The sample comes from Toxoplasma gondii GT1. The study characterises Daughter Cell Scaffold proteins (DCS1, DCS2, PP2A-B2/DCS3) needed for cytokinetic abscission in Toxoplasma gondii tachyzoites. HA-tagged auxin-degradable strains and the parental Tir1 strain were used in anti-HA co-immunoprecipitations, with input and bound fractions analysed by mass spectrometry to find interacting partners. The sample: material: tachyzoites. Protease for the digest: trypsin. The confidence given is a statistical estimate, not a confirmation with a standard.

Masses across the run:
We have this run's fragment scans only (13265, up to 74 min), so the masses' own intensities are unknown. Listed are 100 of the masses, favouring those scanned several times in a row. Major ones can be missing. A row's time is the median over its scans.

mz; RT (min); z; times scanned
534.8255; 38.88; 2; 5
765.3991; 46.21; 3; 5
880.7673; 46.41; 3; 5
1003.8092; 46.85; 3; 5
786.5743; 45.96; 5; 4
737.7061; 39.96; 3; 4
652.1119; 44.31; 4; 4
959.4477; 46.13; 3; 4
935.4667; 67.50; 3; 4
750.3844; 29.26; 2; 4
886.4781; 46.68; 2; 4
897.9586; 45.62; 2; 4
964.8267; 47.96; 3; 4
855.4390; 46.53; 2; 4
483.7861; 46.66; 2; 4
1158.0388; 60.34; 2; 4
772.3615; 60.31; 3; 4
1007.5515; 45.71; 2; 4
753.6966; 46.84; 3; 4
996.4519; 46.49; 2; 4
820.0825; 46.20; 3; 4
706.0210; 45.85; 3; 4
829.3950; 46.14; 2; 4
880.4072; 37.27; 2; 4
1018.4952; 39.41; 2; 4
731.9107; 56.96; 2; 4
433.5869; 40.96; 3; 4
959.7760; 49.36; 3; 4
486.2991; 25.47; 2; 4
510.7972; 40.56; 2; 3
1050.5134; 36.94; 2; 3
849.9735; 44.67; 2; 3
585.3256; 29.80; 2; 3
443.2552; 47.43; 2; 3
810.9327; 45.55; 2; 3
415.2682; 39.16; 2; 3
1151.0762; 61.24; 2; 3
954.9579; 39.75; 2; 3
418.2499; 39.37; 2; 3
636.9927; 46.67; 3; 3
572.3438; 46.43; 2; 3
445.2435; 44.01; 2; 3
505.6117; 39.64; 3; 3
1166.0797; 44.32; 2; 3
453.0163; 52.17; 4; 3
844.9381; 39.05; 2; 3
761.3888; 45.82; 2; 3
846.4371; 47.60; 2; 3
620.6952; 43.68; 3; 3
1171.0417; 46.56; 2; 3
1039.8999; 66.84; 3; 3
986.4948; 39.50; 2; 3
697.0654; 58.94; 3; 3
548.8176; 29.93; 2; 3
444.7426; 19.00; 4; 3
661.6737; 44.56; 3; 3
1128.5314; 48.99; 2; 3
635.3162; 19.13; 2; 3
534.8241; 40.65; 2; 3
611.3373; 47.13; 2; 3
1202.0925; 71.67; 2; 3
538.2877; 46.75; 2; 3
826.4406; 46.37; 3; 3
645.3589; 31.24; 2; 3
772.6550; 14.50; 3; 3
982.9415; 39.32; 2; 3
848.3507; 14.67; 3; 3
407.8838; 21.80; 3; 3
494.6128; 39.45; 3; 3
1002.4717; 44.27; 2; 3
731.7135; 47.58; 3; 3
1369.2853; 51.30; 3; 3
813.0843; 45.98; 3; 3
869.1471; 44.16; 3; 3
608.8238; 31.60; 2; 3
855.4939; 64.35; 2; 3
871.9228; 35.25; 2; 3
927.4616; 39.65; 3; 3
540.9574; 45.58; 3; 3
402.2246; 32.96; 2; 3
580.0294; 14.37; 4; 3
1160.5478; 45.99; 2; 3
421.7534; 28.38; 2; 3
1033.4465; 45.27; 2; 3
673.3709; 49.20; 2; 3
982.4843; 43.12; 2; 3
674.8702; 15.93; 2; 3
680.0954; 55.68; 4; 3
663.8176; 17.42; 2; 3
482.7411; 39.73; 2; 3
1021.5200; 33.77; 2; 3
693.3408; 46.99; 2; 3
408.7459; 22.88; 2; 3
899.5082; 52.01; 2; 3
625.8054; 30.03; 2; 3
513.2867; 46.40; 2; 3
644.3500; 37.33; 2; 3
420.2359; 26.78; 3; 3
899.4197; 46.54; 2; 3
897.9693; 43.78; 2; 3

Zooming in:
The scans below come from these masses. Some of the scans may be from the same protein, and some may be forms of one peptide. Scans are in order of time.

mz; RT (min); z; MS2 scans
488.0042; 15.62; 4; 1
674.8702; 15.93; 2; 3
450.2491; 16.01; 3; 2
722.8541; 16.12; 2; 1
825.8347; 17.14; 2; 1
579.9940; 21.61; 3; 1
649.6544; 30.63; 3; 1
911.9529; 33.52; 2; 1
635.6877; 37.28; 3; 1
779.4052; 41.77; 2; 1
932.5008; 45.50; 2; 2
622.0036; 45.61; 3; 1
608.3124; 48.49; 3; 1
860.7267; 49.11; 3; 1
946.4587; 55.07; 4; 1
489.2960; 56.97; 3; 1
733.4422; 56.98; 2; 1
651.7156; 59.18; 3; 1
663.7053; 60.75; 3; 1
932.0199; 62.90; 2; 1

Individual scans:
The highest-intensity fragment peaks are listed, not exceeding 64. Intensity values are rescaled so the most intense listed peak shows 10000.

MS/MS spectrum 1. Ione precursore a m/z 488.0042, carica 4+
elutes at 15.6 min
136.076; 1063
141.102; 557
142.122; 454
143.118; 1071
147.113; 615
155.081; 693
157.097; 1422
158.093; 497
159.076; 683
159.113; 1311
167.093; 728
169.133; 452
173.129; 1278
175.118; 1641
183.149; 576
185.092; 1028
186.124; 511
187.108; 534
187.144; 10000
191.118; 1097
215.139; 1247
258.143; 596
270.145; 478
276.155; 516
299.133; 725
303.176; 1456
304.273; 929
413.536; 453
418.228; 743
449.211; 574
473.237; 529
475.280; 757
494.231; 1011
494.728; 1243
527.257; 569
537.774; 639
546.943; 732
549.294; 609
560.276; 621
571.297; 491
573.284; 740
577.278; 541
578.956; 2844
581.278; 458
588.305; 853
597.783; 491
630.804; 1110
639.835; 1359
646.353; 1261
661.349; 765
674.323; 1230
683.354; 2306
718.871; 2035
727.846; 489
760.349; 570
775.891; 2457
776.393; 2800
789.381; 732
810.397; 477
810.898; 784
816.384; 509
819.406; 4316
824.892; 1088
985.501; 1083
Candidate peptides:
1. TIPSNASHRPVGATAGEAGR 99%
From: Putative coatomer protein complex, gamma sub-unit (TGGT1_207390, A0A125YV18)
Peak labels:
internal VG	157.10
y1-NH3	158.09
internal AS	159.08
y1	175.12
internal PS	185.09
a2	187.14
b2	215.14
internal PSN	299.13
y3	303.18
y6	560.28
b18+++	573.28
y18+++	578.96
y13++	639.84
y14++	683.35
y15++	718.87
y16++	775.89
y16++ M+1	776.39
y9	789.38
y17-H2O++	810.40
y17-NH3++	810.90
y17++	819.41
y11	985.50

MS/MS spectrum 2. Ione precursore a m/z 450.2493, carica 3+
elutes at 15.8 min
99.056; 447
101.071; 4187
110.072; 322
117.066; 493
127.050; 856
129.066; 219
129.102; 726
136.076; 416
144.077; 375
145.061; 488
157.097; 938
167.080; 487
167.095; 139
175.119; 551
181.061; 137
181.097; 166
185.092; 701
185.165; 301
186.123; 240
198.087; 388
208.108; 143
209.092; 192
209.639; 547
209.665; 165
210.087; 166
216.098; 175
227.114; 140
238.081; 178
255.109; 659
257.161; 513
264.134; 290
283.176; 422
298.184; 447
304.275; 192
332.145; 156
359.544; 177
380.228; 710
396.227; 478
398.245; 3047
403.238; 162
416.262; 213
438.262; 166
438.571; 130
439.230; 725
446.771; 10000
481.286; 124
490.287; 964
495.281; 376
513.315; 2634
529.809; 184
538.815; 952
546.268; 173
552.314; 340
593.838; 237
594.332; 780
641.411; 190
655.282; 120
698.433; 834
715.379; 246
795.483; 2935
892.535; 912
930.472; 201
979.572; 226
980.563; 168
Candidate peptides:
1. GSQPSPPGKPLQR 99%
From: Uncharacterized protein (TGGT1_261740, S7UYC6)
Peak labels:
immonium Q	101.07
a2	117.07
b2-H2O	127.05
b2	145.06
internal PS-CO	157.10
internal PS-H2O	167.08
y1	175.12
internal PS	185.09
internal GK	186.12
internal SQ-H2O	198.09
internal SQ	216.10
b3-H2O	255.11
y4++	257.16
internal PGK	283.18
y10+++	359.54
internal PPGK	380.23
y7++	398.25
y3	416.26
y8-NH3++	438.26
y8++	446.77
y9-H2O++	481.29
y9++	490.29
y4	513.32
y10-H2O++	529.81
y10++	538.82
y11-H2O++	593.84
y11-NH3++	594.33
y5	641.41
y6	698.43
y7	795.48
y8	892.54
y9	979.57

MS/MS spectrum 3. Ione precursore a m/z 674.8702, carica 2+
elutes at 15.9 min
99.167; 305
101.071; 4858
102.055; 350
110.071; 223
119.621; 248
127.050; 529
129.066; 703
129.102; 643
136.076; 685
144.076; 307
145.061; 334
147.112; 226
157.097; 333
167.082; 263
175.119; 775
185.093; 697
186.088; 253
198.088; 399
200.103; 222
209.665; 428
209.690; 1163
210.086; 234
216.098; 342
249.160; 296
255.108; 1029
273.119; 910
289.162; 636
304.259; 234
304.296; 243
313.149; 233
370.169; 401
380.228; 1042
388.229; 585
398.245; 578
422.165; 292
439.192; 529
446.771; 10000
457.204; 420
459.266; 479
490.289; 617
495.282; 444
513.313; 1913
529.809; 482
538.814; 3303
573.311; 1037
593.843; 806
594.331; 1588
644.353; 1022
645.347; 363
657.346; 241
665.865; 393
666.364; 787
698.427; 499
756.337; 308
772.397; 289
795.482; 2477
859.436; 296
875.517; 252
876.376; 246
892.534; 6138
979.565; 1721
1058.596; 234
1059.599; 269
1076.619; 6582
The same neutral mass as scan 2, in a different charge state and at about the same time. The peaks in common include scan 2's y6, y7, y7++, y8, y8++, y9, y9++ and y10++.
Candidate peptides:
1. GSQPSPPGKPLQR 99%
From: Uncharacterized protein (TGGT1_261740, S7UYC6)
Peak labels:
immonium Q	101.07
b2-H2O	127.05
b2	145.06
internal PS-CO	157.10
internal PS-H2O	167.08
y1	175.12
internal PS	185.09
internal SQ-H2O	198.09
internal SQ	216.10
b3-H2O	255.11
b3	273.12
internal SQP	313.15
b4	370.17
internal PPGK	380.23
y7++	398.25
b5-H2O	439.19
y8++	446.77
b5	457.20
y9++	490.29
y4	513.31
y10-H2O++	529.81
y10++	538.81
y11-H2O++	593.84
y11-NH3++	594.33
prec-H2O++	665.87
y6	698.43
y7	795.48
y8	892.53
y9	979.57
y10-NH3	1059.60
y10	1076.62

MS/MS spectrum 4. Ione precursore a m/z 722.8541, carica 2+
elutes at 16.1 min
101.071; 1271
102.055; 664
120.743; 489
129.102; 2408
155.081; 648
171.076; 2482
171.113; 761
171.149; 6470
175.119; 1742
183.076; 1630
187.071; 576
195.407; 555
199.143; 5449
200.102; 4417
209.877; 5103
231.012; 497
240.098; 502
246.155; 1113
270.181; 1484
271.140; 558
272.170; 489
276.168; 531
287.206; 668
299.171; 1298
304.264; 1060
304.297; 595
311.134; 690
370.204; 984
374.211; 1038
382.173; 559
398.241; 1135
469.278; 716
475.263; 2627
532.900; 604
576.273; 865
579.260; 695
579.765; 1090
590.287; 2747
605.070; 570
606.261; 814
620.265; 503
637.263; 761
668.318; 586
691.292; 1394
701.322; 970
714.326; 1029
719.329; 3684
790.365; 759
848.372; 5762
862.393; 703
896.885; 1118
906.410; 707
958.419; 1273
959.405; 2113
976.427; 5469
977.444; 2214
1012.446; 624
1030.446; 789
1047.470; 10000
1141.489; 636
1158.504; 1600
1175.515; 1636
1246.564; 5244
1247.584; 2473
Candidate peptides:
1. VVAQAQEEDTQAR 99%
From: AP2 domain transcription factor AP2IV-5 (TGGT1_211720, S7VTE8)
Peak labels:
immonium Q	101.07
immonium E	102.06
internal VA	171.11
a2	171.15
y1	175.12
b2	199.14
internal AQ	200.10
y2	246.16
b3	270.18
internal AQA	271.14
internal VAQ	299.17
internal VAQA	370.20
y3	374.21
b4	398.24
b5	469.28
y4	475.26
y10-H2O++	579.26
y5	590.29
y6-H2O	701.32
y6	719.33
y7	848.37
y8-H2O	958.42
y8-NH3	959.41
y8	976.43
y9-NH3	1030.45
y9	1047.47
y10-NH3	1158.50
y10	1175.52
y11	1246.56

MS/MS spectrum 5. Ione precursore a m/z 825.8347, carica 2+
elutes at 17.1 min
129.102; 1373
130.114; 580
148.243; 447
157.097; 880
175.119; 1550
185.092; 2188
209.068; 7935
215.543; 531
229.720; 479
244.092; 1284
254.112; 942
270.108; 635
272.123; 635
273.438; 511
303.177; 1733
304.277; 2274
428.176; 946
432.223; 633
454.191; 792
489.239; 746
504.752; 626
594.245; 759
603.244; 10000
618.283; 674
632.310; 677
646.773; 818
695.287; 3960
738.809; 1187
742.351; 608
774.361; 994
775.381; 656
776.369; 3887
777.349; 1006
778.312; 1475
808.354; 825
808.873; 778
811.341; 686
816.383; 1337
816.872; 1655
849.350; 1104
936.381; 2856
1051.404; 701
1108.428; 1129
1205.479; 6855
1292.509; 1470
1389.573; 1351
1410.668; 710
Candidate peptides:
1. SSSPSPGDSAC(cam)EGEAGR 99%
From: Uncharacterized protein (TGGT1_227980, S7UXA9)
Peak labels:
internal SP-CO	157.10
y1	175.12
internal SP	185.09
b3-H2O	244.09
internal SSP-H2O	254.11
internal PGD	270.11
internal SSP	272.12
y3	303.18
b5-H2O	428.18
y4	432.22
internal PSPGD	454.19
y5	489.24
y12-H2O++	594.25
y12++	603.24
y6	618.28
y14++	695.29
y15++	738.81
y7	778.31
y8	849.35
y9	936.38
y10	1051.40
y11	1108.43
y12	1205.48
y13	1292.51
y14	1389.57

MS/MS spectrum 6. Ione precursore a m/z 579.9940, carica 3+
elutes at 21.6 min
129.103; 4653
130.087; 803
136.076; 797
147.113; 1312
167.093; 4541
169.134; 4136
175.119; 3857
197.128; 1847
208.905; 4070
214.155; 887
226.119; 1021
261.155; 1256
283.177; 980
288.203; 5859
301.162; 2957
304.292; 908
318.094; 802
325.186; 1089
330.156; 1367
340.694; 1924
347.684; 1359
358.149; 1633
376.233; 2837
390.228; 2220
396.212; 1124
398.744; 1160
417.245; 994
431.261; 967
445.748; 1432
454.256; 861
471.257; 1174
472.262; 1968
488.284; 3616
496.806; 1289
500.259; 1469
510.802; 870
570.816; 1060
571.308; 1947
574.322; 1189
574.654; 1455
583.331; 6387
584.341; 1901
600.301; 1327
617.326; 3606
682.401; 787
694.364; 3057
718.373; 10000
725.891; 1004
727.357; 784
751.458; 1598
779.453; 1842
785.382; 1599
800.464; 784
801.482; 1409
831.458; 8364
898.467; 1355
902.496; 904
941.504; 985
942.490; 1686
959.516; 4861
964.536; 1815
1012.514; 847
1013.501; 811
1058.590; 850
Candidate peptides:
1. GSRPGKPVQLTEAEIR 99%
From: Serine/threonine-protein phosphatase (TGGT1_310700, A0A125YY12)
Peak labels:
internal PV-CO	169.13
y1	175.12
internal PV	197.13
internal PGK	283.18
y2	288.20
b3	301.16
internal PVQ	325.19
b7++	340.69
b8++	390.23
y3	417.25
b9-NH3++	445.75
b9++	454.26
y4-NH3	471.26
y4	488.28
b10++	510.80
prec-NH3+++	574.32
prec-NH3+++ M+1	574.65
b6	583.33
y5-NH3	600.30
y5	617.33
y6	718.37
b14++	725.89
a8	751.46
b8	779.45
y7	831.46
y8-H2O	941.50
y8-NH3	942.49
y8	959.52
y9	1058.59

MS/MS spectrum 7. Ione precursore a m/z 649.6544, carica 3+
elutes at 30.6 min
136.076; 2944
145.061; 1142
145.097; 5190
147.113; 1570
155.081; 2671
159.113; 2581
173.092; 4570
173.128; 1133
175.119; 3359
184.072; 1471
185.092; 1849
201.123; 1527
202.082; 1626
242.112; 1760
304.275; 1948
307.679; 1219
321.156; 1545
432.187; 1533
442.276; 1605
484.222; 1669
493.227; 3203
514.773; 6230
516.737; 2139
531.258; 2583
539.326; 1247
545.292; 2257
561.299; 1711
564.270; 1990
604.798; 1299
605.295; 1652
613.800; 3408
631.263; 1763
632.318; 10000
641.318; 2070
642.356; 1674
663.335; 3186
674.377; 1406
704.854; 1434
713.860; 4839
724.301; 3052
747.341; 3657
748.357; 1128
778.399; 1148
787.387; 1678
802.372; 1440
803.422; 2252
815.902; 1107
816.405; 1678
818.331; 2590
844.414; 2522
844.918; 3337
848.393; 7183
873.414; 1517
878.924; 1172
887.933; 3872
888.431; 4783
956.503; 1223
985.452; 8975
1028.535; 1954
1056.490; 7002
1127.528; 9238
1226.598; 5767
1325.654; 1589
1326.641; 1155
Candidate peptides:
1. ATSGGFTVVAAHTDSPC(cam)LR 99%
From: aspartyl aminopeptidase (TGGT1_297970, S7UJV5)
Peak labels:
internal SG	145.06
a2	145.10
b2-H2O	155.08
b2	173.09
internal TV-CO	173.13
y1	175.12
internal SGG-H2O	184.07
internal SP	185.09
internal TV	201.12
internal SGG	202.08
b3-H2O	242.11
y8-H2O++	484.22
y8++	493.23
y4	545.29
y10++	564.27
y11-H2O++	604.80
y11-NH3++	605.30
y11++	613.80
y5	632.32
y12++	663.34
y13-H2O++	704.85
y13++	713.86
y6	747.34
y14++	787.39
y15++	815.90
y15++ M+1	816.41
y16++	844.41
y16++ M+1	844.92
y7	848.39
y17-H2O++	878.92
y17++	887.93
y17++ M+1	888.43
y8	985.45
y9	1056.49
y10	1127.53
y11	1226.60
y12	1325.65

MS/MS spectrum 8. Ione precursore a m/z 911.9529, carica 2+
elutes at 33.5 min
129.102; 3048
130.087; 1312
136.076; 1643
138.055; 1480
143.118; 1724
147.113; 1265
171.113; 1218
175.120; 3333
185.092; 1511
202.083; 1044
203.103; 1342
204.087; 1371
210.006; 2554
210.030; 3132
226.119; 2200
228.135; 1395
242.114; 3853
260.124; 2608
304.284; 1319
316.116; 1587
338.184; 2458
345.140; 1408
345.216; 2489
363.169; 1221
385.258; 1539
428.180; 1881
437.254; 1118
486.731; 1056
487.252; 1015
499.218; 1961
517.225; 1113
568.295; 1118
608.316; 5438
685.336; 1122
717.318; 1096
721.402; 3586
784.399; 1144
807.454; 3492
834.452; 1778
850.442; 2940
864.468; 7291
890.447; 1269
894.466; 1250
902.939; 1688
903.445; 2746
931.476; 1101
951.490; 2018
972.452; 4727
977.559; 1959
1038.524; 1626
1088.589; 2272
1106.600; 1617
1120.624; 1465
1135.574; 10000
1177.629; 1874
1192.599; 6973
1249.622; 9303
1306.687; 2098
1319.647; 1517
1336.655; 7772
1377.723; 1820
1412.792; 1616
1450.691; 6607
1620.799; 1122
Candidate peptides:
1. TTGLNSGGPSTELGNVYR 99%
From: Bromo domain-containing protein (TGGT1_264020, S7WDQ7)
Peak labels:
immonium Y	136.08
internal GL-CO	143.12
internal GL	171.11
y1	175.12
b2-H2O	185.09
internal NS	202.08
b2	203.10
internal LN	228.14
b3-H2O	242.11
b3	260.12
y2	338.18
y3	437.25
b5	487.25
y10++	568.30
y5	608.32
y6	721.40
y7	850.44
prec-H2O++	902.94
prec-NH3++	903.45
y8	951.49
y9	1038.52
y10	1135.57
y11	1192.60
y12	1249.62
y13	1336.66
y14	1450.69
y16	1620.80

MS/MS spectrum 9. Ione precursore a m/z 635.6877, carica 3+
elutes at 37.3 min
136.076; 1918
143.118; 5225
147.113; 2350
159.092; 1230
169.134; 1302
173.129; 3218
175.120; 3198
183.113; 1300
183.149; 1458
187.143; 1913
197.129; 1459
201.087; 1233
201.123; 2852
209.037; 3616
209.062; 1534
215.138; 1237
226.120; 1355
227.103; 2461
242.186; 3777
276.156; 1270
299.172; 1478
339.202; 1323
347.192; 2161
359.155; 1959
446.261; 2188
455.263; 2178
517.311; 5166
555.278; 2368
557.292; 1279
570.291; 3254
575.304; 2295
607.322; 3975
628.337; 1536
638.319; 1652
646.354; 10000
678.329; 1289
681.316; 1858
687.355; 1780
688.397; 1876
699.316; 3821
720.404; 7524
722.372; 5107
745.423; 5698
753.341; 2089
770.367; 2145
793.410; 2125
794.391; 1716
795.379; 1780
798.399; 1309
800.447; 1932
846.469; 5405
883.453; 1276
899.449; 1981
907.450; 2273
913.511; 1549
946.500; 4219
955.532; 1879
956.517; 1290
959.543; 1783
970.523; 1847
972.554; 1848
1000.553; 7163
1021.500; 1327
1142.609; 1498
Candidate peptides:
1. LVEHQLPELTVETLQR 99%
From: Putative beta-catenin family protein 1 (TGGT1_239930, S7VZY8)
Peak labels:
y1	175.12
internal QLP	339.20
y4	517.31
b5	607.32
y5-H2O	628.34
y5	646.35
b6	720.40
y6	745.42
y7	846.47
b8	946.50

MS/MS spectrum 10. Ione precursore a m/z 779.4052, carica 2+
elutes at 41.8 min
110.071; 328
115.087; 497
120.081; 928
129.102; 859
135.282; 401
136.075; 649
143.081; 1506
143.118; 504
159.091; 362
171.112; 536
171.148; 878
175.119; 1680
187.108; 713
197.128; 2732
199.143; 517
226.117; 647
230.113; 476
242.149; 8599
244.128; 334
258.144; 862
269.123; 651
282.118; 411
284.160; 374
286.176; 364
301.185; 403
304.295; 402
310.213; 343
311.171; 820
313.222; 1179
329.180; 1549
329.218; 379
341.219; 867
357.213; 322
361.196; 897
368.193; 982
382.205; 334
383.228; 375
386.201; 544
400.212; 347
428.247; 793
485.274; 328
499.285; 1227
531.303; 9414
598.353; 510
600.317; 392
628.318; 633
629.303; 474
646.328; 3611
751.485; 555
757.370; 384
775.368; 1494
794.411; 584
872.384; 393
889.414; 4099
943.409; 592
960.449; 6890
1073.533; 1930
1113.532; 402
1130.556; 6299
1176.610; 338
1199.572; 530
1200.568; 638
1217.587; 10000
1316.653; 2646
Candidate peptides: no confident match

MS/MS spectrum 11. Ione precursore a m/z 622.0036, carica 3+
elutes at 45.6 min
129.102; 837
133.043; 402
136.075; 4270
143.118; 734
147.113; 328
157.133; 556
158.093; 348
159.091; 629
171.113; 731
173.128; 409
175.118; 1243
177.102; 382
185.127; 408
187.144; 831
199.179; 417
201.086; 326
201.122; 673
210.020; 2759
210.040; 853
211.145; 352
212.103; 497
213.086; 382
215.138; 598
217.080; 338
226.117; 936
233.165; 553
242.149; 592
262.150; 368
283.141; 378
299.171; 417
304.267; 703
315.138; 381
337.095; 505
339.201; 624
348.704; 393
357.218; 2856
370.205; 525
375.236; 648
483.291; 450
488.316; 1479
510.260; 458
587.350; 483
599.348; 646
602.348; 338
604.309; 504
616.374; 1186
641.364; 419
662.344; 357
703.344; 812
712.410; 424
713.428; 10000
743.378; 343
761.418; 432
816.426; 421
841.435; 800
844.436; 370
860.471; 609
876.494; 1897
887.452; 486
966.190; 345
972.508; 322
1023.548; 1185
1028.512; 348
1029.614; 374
Candidate peptides:
1. VAQALSAAEFYPQILSR 99%
From: aspartyl aminopeptidase (TGGT1_297970, S7UJV5)
Peak labels:
immonium Y	136.08
a2	143.12
internal AL-CO	157.13
y1-NH3	158.09
b2	171.11
internal LS-CO	173.13
y1	175.12
internal AL	185.13
internal AE	201.09
internal LS	201.12
internal PQ	226.12
internal QI	242.15
y2	262.15
b3	299.17
internal PQI	339.20
y6-NH3++	348.70
y6++	357.22
b4	370.21
y3	375.24
b5	483.29
y4	488.32
y5-NH3	599.35
y5	616.37
b7	641.36
b8	712.41
y6	713.43
b9	841.44
y7	876.49
y8	1023.55

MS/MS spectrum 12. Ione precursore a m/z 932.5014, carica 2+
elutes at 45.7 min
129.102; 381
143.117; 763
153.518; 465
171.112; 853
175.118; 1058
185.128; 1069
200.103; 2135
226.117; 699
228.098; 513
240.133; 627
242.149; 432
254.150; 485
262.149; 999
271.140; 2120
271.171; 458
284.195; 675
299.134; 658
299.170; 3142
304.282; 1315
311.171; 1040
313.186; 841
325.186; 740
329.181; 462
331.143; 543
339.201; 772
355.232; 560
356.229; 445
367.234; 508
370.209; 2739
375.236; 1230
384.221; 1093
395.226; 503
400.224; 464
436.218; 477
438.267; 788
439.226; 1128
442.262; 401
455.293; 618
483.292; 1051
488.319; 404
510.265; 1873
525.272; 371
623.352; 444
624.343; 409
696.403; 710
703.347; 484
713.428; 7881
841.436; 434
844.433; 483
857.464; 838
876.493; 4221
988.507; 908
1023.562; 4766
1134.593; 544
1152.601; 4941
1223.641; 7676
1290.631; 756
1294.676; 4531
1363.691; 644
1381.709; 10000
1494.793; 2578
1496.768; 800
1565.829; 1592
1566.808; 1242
The same neutral mass as scan 11, in a different charge state and at about the same time. The peaks in common include that scan's b9, y1, y2, y3, y4, y6, y7 and y8.
Candidate peptides:
1. VAQALSAAEFYPQILSR 99%
From: aspartyl aminopeptidase (TGGT1_297970, S7UJV5)
Peak labels:
a2	143.12
b2	171.11
y1	175.12
internal AL	185.13
internal AQ	200.10
internal PQ	226.12
internal QI	242.15
y2	262.15
internal AQA	271.14
b3	299.17
internal QAL	313.19
internal PQI	339.20
internal QIL	355.23
b4	370.21
y3	375.24
internal AQAL	384.22
internal QILS	442.26
b5	483.29
y4	488.32
b7-H2O	623.35
y6-NH3	696.40
y6	713.43
b9	841.44
y7	876.49
b10	988.51
y8	1023.56
y9-H2O	1134.59
y9	1152.60
y10	1223.64
y11	1294.68
y12-H2O	1363.69
y12	1381.71
y13	1494.79
y14	1565.83

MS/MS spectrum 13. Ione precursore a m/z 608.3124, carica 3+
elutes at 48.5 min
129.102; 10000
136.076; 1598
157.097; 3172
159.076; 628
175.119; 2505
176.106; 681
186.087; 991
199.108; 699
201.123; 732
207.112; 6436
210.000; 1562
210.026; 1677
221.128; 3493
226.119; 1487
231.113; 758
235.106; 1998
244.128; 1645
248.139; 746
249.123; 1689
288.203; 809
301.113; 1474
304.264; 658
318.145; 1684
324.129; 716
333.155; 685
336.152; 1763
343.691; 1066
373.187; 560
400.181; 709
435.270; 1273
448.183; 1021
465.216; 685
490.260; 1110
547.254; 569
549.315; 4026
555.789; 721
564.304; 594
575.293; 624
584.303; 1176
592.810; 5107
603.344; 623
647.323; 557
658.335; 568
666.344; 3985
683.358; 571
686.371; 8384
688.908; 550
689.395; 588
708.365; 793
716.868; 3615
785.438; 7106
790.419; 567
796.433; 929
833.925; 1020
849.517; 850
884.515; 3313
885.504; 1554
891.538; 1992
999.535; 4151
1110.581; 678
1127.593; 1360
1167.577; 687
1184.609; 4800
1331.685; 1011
Candidate peptides:
1. GVSFTFGQDVVHNFLR 99%
From: Serine/threonine-protein phosphatase (TGGT1_310700, A0A125YY12)
Peak labels:
a2	129.10
b2	157.10
y1	175.12
internal GQ	186.09
internal SF-CO	207.11
internal FT-CO	221.13
b3-H2O	226.12
internal FT-H2O	231.11
internal SF	235.11
b3	244.13
internal FT	249.12
y2	288.20
internal GQD	301.11
internal SFT-H2O	318.15
internal FGQ	333.16
internal SFT	336.15
y5++	343.69
b4-H2O	373.19
internal GQDV	400.18
y3	435.27
internal FGQD	448.18
y4	549.32
y9-NH3++	555.79
y9++	564.30
y10-NH3++	584.30
y10++	592.81
y11++	666.34
y5	686.37
y12-NH3++	708.37
y12++	716.87
y6	785.44
y14++	833.93
y7	884.52
y8	999.54
y9-NH3	1110.58
y9	1127.59
y10-NH3	1167.58
y10	1184.61
y11	1331.69

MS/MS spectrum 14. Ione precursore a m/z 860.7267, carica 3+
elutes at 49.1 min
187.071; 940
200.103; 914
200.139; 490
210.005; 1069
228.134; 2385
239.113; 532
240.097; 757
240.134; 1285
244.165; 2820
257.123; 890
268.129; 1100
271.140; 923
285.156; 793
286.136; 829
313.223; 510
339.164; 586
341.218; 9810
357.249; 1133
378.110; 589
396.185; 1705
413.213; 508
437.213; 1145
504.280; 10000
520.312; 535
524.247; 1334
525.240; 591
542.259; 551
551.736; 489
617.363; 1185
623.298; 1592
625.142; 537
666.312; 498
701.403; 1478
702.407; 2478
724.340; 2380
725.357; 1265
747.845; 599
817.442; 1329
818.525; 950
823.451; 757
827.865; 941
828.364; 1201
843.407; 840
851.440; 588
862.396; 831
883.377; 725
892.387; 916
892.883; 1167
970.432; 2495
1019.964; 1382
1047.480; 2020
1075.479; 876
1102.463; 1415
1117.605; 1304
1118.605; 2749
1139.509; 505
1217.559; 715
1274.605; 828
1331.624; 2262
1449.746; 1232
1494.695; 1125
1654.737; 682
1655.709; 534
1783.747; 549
Candidate peptides:
1. EGVQQVGVEC(cam)YGGGLWHTWFDR 99%
From: aspartyl aminopeptidase (TGGT1_297970, S7UJV5)
Peak labels:
b2	187.07
internal GGL	228.13
b3-H2O	268.13
internal GVQ	285.16
b3	286.14
b4-H2O	396.19
internal GVQQ	413.21
y3	437.21
y7++	524.25
b5-NH3	525.24
b5	542.26
y4	623.30
y11++	666.31
y5	724.34
y12++	747.85
y13++	827.87
y13++ M+1	828.36
y14-H2O++	883.38
y14++	892.39
y14++ M+1	892.88
y16++	970.43
y17++	1019.96
y7	1047.48
y18-NH3++	1075.48
y19-NH3++	1139.51
y21-NH3++	1217.56
y10	1274.61
y11	1331.62
y12	1494.70
y13	1654.74
y14	1783.75

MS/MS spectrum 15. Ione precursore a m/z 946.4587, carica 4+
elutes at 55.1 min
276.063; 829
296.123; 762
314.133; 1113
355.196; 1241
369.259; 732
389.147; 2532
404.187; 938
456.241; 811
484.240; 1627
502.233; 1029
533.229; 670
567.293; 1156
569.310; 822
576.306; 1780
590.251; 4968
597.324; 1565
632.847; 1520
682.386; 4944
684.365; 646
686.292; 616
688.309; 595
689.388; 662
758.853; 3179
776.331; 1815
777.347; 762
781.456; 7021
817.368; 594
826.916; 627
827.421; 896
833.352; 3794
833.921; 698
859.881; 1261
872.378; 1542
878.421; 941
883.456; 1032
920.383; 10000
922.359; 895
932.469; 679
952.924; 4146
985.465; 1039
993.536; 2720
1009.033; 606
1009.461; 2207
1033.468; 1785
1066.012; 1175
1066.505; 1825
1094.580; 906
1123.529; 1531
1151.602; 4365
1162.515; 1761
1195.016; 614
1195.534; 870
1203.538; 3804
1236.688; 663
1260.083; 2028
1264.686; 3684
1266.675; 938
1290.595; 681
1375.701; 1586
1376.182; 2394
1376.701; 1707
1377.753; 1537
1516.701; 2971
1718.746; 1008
Candidate peptides:
1. IVRPTDVPDTGLLC(cam)DLLWSDPEKEISGWGENDR 99%
From: Serine/threonine-protein phosphatase (TGGT1_310700, A0A125YY12)
Peak labels:
internal C(cam)D	276.06
internal PTD-H2O	296.12
internal PTD	314.13
internal PEK	355.20
b3	369.26
internal LC(cam)D	389.15
y3	404.19
internal PEKE	484.24
internal LLC(cam)D	502.23
y4	533.23
b11-H2O++	567.29
b11++	576.31
y5	590.25
internal PEKEI	597.32
b12++	632.85
b6	682.39
b13++	689.39
y13++	758.85
y6	776.33
b7	781.46
b15++	826.92
b15++ M+1	827.42
y7	833.35
y15++	859.88
b16++	883.46
y8	920.38
y16++	952.92
b9	993.54
y17++	1009.46
y9	1033.47
y18++	1066.01
y18++ M+1	1066.51
b10	1094.58
y19++	1123.53
b11	1151.60
y10	1162.52
y20-NH3++	1195.02
y20++	1203.54
a12	1236.69
y21++	1260.08
b12	1264.69
y11	1290.60
b24++	1375.70
b13	1377.75
y13	1516.70
y15	1718.75

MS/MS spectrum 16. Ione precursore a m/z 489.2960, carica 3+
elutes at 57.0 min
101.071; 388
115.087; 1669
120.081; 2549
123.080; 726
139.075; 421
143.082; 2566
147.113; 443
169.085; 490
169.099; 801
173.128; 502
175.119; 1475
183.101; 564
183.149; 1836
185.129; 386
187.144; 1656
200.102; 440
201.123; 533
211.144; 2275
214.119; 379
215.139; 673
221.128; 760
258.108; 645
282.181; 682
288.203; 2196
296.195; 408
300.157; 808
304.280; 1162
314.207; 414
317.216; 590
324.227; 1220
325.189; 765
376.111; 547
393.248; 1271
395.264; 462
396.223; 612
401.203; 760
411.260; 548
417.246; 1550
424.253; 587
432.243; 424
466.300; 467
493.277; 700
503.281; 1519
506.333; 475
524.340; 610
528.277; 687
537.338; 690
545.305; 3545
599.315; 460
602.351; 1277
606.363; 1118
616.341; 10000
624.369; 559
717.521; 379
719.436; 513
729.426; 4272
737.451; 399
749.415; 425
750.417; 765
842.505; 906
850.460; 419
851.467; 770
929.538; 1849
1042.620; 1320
Candidate peptides:
1. AAAPLLSLIAQELR 99%
From: aspartyl aminopeptidase (TGGT1_297970, S7UJV5)
Peak labels:
immonium Q	101.07
a2	115.09
b2	143.08
internal LS-CO	173.13
y1	175.12
internal PL-CO	183.15
internal IA	185.13
internal AQ	200.10
internal LS	201.12
internal PL	211.14
b3	214.12
internal QE	258.11
internal APL	282.18
y2	288.20
internal LLS-H2O	296.20
y5-NH3++	300.16
internal LLS	314.21
internal PLL	324.23
internal APLL	395.26
internal PLLS	411.26
y3	417.25
b5	424.25
internal PLLSL	524.34
y4-NH3	528.28
b6	537.34
y4	545.31
y5-NH3	599.32
b7-H2O	606.36
y5	616.34
b7	624.37
b8-H2O	719.44
y6	729.43
b8	737.45
y7	842.51
y8	929.54
y9	1042.62
Another precursor seems to contribute: TLGEIVTFVADAVK, 3+, precursor 488.28. Ions: y1 147.11, b2 215.14, y3 317.22, b4 401.20, y4 432.24, y5 503.28, y6 602.35, y7 749.42

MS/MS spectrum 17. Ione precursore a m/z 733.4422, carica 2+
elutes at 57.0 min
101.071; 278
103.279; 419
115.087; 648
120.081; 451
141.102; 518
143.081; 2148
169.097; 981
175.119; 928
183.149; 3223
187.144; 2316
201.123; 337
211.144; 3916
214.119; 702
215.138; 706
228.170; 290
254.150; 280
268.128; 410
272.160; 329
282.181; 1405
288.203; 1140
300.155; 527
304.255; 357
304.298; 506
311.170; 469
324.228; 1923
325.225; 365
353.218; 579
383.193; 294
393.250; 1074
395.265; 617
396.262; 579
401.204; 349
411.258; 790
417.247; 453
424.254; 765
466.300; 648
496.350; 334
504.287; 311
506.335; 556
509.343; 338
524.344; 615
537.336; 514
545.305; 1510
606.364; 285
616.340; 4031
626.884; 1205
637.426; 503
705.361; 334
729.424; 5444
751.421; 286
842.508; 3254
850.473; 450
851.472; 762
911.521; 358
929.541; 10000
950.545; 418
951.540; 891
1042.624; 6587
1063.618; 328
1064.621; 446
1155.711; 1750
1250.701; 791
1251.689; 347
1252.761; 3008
Same neutral mass as scan 16, in a different charge state and at about the same time. The peaks in common include scan 16's y2, y3, y4, y5, y6, y7, y8 and y9.
Candidate peptides:
1. AAAPLLSLIAQELR 99%
From: aspartyl aminopeptidase (TGGT1_297970, S7UJV5)
Peak labels:
immonium Q	101.07
a2	115.09
internal AP-CO	141.10
b2	143.08
internal AP	169.10
y1	175.12
internal PL-CO	183.15
internal LS	201.12
internal PL	211.14
b3	214.12
internal APL	282.18
y2	288.20
b4	311.17
internal PLL	324.23
internal AAPL	353.22
internal APLL	395.27
a5	396.26
internal PLLS	411.26
y3	417.25
b5	424.25
a6	509.34
internal PLLSL	524.34
b6	537.34
y4	545.31
b7-H2O	606.36
y5	616.34
y11++	626.88
internal PLLSLI	637.43
y6	729.42
y7	842.51
y8	929.54
y9	1042.62
y10	1155.71
y11	1252.76

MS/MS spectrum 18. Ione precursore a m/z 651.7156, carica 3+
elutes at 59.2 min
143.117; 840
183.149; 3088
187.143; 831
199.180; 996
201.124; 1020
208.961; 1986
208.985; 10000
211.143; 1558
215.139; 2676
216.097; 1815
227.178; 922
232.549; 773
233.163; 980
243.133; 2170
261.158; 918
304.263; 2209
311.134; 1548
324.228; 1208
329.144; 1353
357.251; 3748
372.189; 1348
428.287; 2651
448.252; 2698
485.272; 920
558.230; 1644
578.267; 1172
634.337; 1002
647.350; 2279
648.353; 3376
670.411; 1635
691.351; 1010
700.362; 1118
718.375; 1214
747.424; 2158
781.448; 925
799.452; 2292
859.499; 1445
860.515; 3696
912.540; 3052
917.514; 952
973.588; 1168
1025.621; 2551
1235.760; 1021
Candidate peptides:
1. EIFISQPILLELEAPIK 60%
2. EIFLSQPILLELEAPLK 35%
I/L variants: identical fragment masses.
From: Serine/threonine-protein phosphatase (TGGT1_310700, A0A125YY12)
Peak labels for the first candidate:
a2	215.14
b2	243.13
internal PIL	324.23
y3	357.25
b3-H2O	372.19
y4	428.29
b4-H2O	485.27
y6	670.41
b6-H2O	700.36
b6	718.38
y7-H2O	781.45
y7	799.45
y8	912.54
y9	1025.62
y11	1235.76

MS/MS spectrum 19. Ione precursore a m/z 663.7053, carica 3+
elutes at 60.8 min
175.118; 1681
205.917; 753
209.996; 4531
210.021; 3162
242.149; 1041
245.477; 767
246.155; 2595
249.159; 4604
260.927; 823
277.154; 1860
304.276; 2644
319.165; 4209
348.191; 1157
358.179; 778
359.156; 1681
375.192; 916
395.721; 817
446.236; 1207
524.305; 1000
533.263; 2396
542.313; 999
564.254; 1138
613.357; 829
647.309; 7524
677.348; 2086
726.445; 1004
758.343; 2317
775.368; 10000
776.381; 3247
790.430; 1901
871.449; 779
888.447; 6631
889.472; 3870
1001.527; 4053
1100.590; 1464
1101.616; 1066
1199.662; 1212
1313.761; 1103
Candidate peptides:
1. LYASEILVVLLQNSAEAR 99%
From: Putative beta-catenin family protein 1 (TGGT1_239930, S7VZY8)
Peak labels:
y1	175.12
internal LQ	242.15
y2	246.16
a2	249.16
b2	277.15
b3	348.19
internal SAEA	359.16
y3	375.19
y4	446.24
y5	533.26
b5	564.25
y6	647.31
b6	677.35
y7-NH3	758.34
y7	775.37
b7	790.43
y8	888.45
y9	1001.53
y10	1100.59
y11	1199.66

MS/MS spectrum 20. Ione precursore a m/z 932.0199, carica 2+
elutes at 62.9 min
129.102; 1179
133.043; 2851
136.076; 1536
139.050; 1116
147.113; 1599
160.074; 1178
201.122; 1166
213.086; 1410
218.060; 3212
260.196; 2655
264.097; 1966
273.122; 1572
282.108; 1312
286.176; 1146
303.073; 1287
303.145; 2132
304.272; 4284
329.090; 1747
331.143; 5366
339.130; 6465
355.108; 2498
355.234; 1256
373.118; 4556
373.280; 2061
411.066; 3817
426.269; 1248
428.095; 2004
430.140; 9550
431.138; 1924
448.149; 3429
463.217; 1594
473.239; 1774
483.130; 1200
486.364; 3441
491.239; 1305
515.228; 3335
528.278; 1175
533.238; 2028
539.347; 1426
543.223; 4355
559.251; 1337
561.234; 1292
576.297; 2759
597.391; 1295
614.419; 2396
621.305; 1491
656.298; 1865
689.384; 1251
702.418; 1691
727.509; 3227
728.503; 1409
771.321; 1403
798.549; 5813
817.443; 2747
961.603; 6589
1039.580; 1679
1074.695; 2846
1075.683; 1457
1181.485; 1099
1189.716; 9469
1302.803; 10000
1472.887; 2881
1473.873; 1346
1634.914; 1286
Candidate peptides:
1. ETC(cam)GILDLYALQLLLK 99%
From: aspartyl aminopeptidase (TGGT1_297970, S7UJV5)
Peak labels:
y1-H2O	129.10
immonium C(cam)	133.04
immonium Y	136.08
y1	147.11
b2-H2O	213.09
internal C(cam)G	218.06
y2	260.20
internal C(cam)GI	331.14
internal LQL	355.23
b3-H2O	373.12
y3	373.28
internal ALQL	426.27
b4-H2O	430.14
b4	448.15
internal DLYA	463.22
y4	486.36
a5	533.24
b5-H2O	543.22
b5	561.23
y5-NH3	597.39
y5	614.42
b6-H2O	656.30
y6	727.51
b7-H2O	771.32
y7	798.55
y8	961.60
y9	1074.70
y10	1189.72
y11	1302.80
y13	1472.89

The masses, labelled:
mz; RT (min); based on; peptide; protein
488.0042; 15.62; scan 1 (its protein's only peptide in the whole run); TIPSNASHRPVGATAGEAGR; Putative coatomer protein complex, gamma sub-unit (A0A125YV18) (rests on one peptide)
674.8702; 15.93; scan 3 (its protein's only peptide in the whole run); GSQPSPPGKPLQR; Uncharacterized protein (S7UYC6) (rests on one peptide)
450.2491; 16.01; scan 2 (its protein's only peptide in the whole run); GSQPSPPGKPLQR; Uncharacterized protein (S7UYC6) (rests on one peptide)
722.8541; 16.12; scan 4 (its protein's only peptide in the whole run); VVAQAQEEDTQAR; AP2 domain transcription factor AP2IV-5 (S7VTE8) (rests on one peptide)
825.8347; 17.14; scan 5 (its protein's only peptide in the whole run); SSSPSPGDSAC(cam)EGEAGR; Uncharacterized protein (S7UXA9) (rests on one peptide)
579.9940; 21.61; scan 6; GSRPGKPVQLTEAEIR; Serine/threonine-protein phosphatase (A0A125YY12)
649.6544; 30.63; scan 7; ATSGGFTVVAAHTDSPC(cam)LR; aspartyl aminopeptidase (S7UJV5)
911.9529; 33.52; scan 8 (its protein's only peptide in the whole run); TTGLNSGGPSTELGNVYR; Bromo domain-containing protein (S7WDQ7) (rests on one peptide)
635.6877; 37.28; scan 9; LVEHQLPELTVETLQR; Putative beta-catenin family protein 1 (S7VZY8)
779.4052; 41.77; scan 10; unlabelled; -
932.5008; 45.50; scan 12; VAQALSAAEFYPQILSR; aspartyl aminopeptidase (S7UJV5)
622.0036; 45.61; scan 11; VAQALSAAEFYPQILSR; aspartyl aminopeptidase (S7UJV5)
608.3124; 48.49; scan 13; GVSFTFGQDVVHNFLR; Serine/threonine-protein phosphatase (A0A125YY12)
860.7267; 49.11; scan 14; EGVQQVGVEC(cam)YGGGLWHTWFDR; aspartyl aminopeptidase (S7UJV5)
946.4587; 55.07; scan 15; IVRPTDVPDTGLLC(cam)DLLWSDPEKEISGWGENDR; Serine/threonine-protein phosphatase (A0A125YY12)
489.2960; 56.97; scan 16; AAAPLLSLIAQELR; aspartyl aminopeptidase (S7UJV5)
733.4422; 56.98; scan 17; AAAPLLSLIAQELR; aspartyl aminopeptidase (S7UJV5)
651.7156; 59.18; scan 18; EIFISQPILLELEAPIK (I or L uncertain); Serine/threonine-protein phosphatase (A0A125YY12)
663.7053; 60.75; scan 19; LYASEILVVLLQNSAEAR; Putative beta-catenin family protein 1 (S7VZY8)
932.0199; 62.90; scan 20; ETC(cam)GILDLYALQLLLK; aspartyl aminopeptidase (S7UJV5)

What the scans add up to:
- Scans 6, 13, 15 and 18: 4 peptides of Serine/threonine-protein phosphatase (TGGT1_310700, A0A125YY12). These scans cover residues 20-35, 43-59 and 188-236 of its 306 residues.
- Scans 7, 11, 12, 14, 16, 17 and 20: 5 peptides of aspartyl aminopeptidase (TGGT1_297970, S7UJV5). These scans cover residues 100-118, 128-149, 254-267, 356-372 and 477-492 of its 508 residues.
- Scans 9 and 19: 2 peptides of Putative beta-catenin family protein 1 (TGGT1_239930, S7VZY8). These scans cover residues 181-196 and 260-277 of its 635 residues.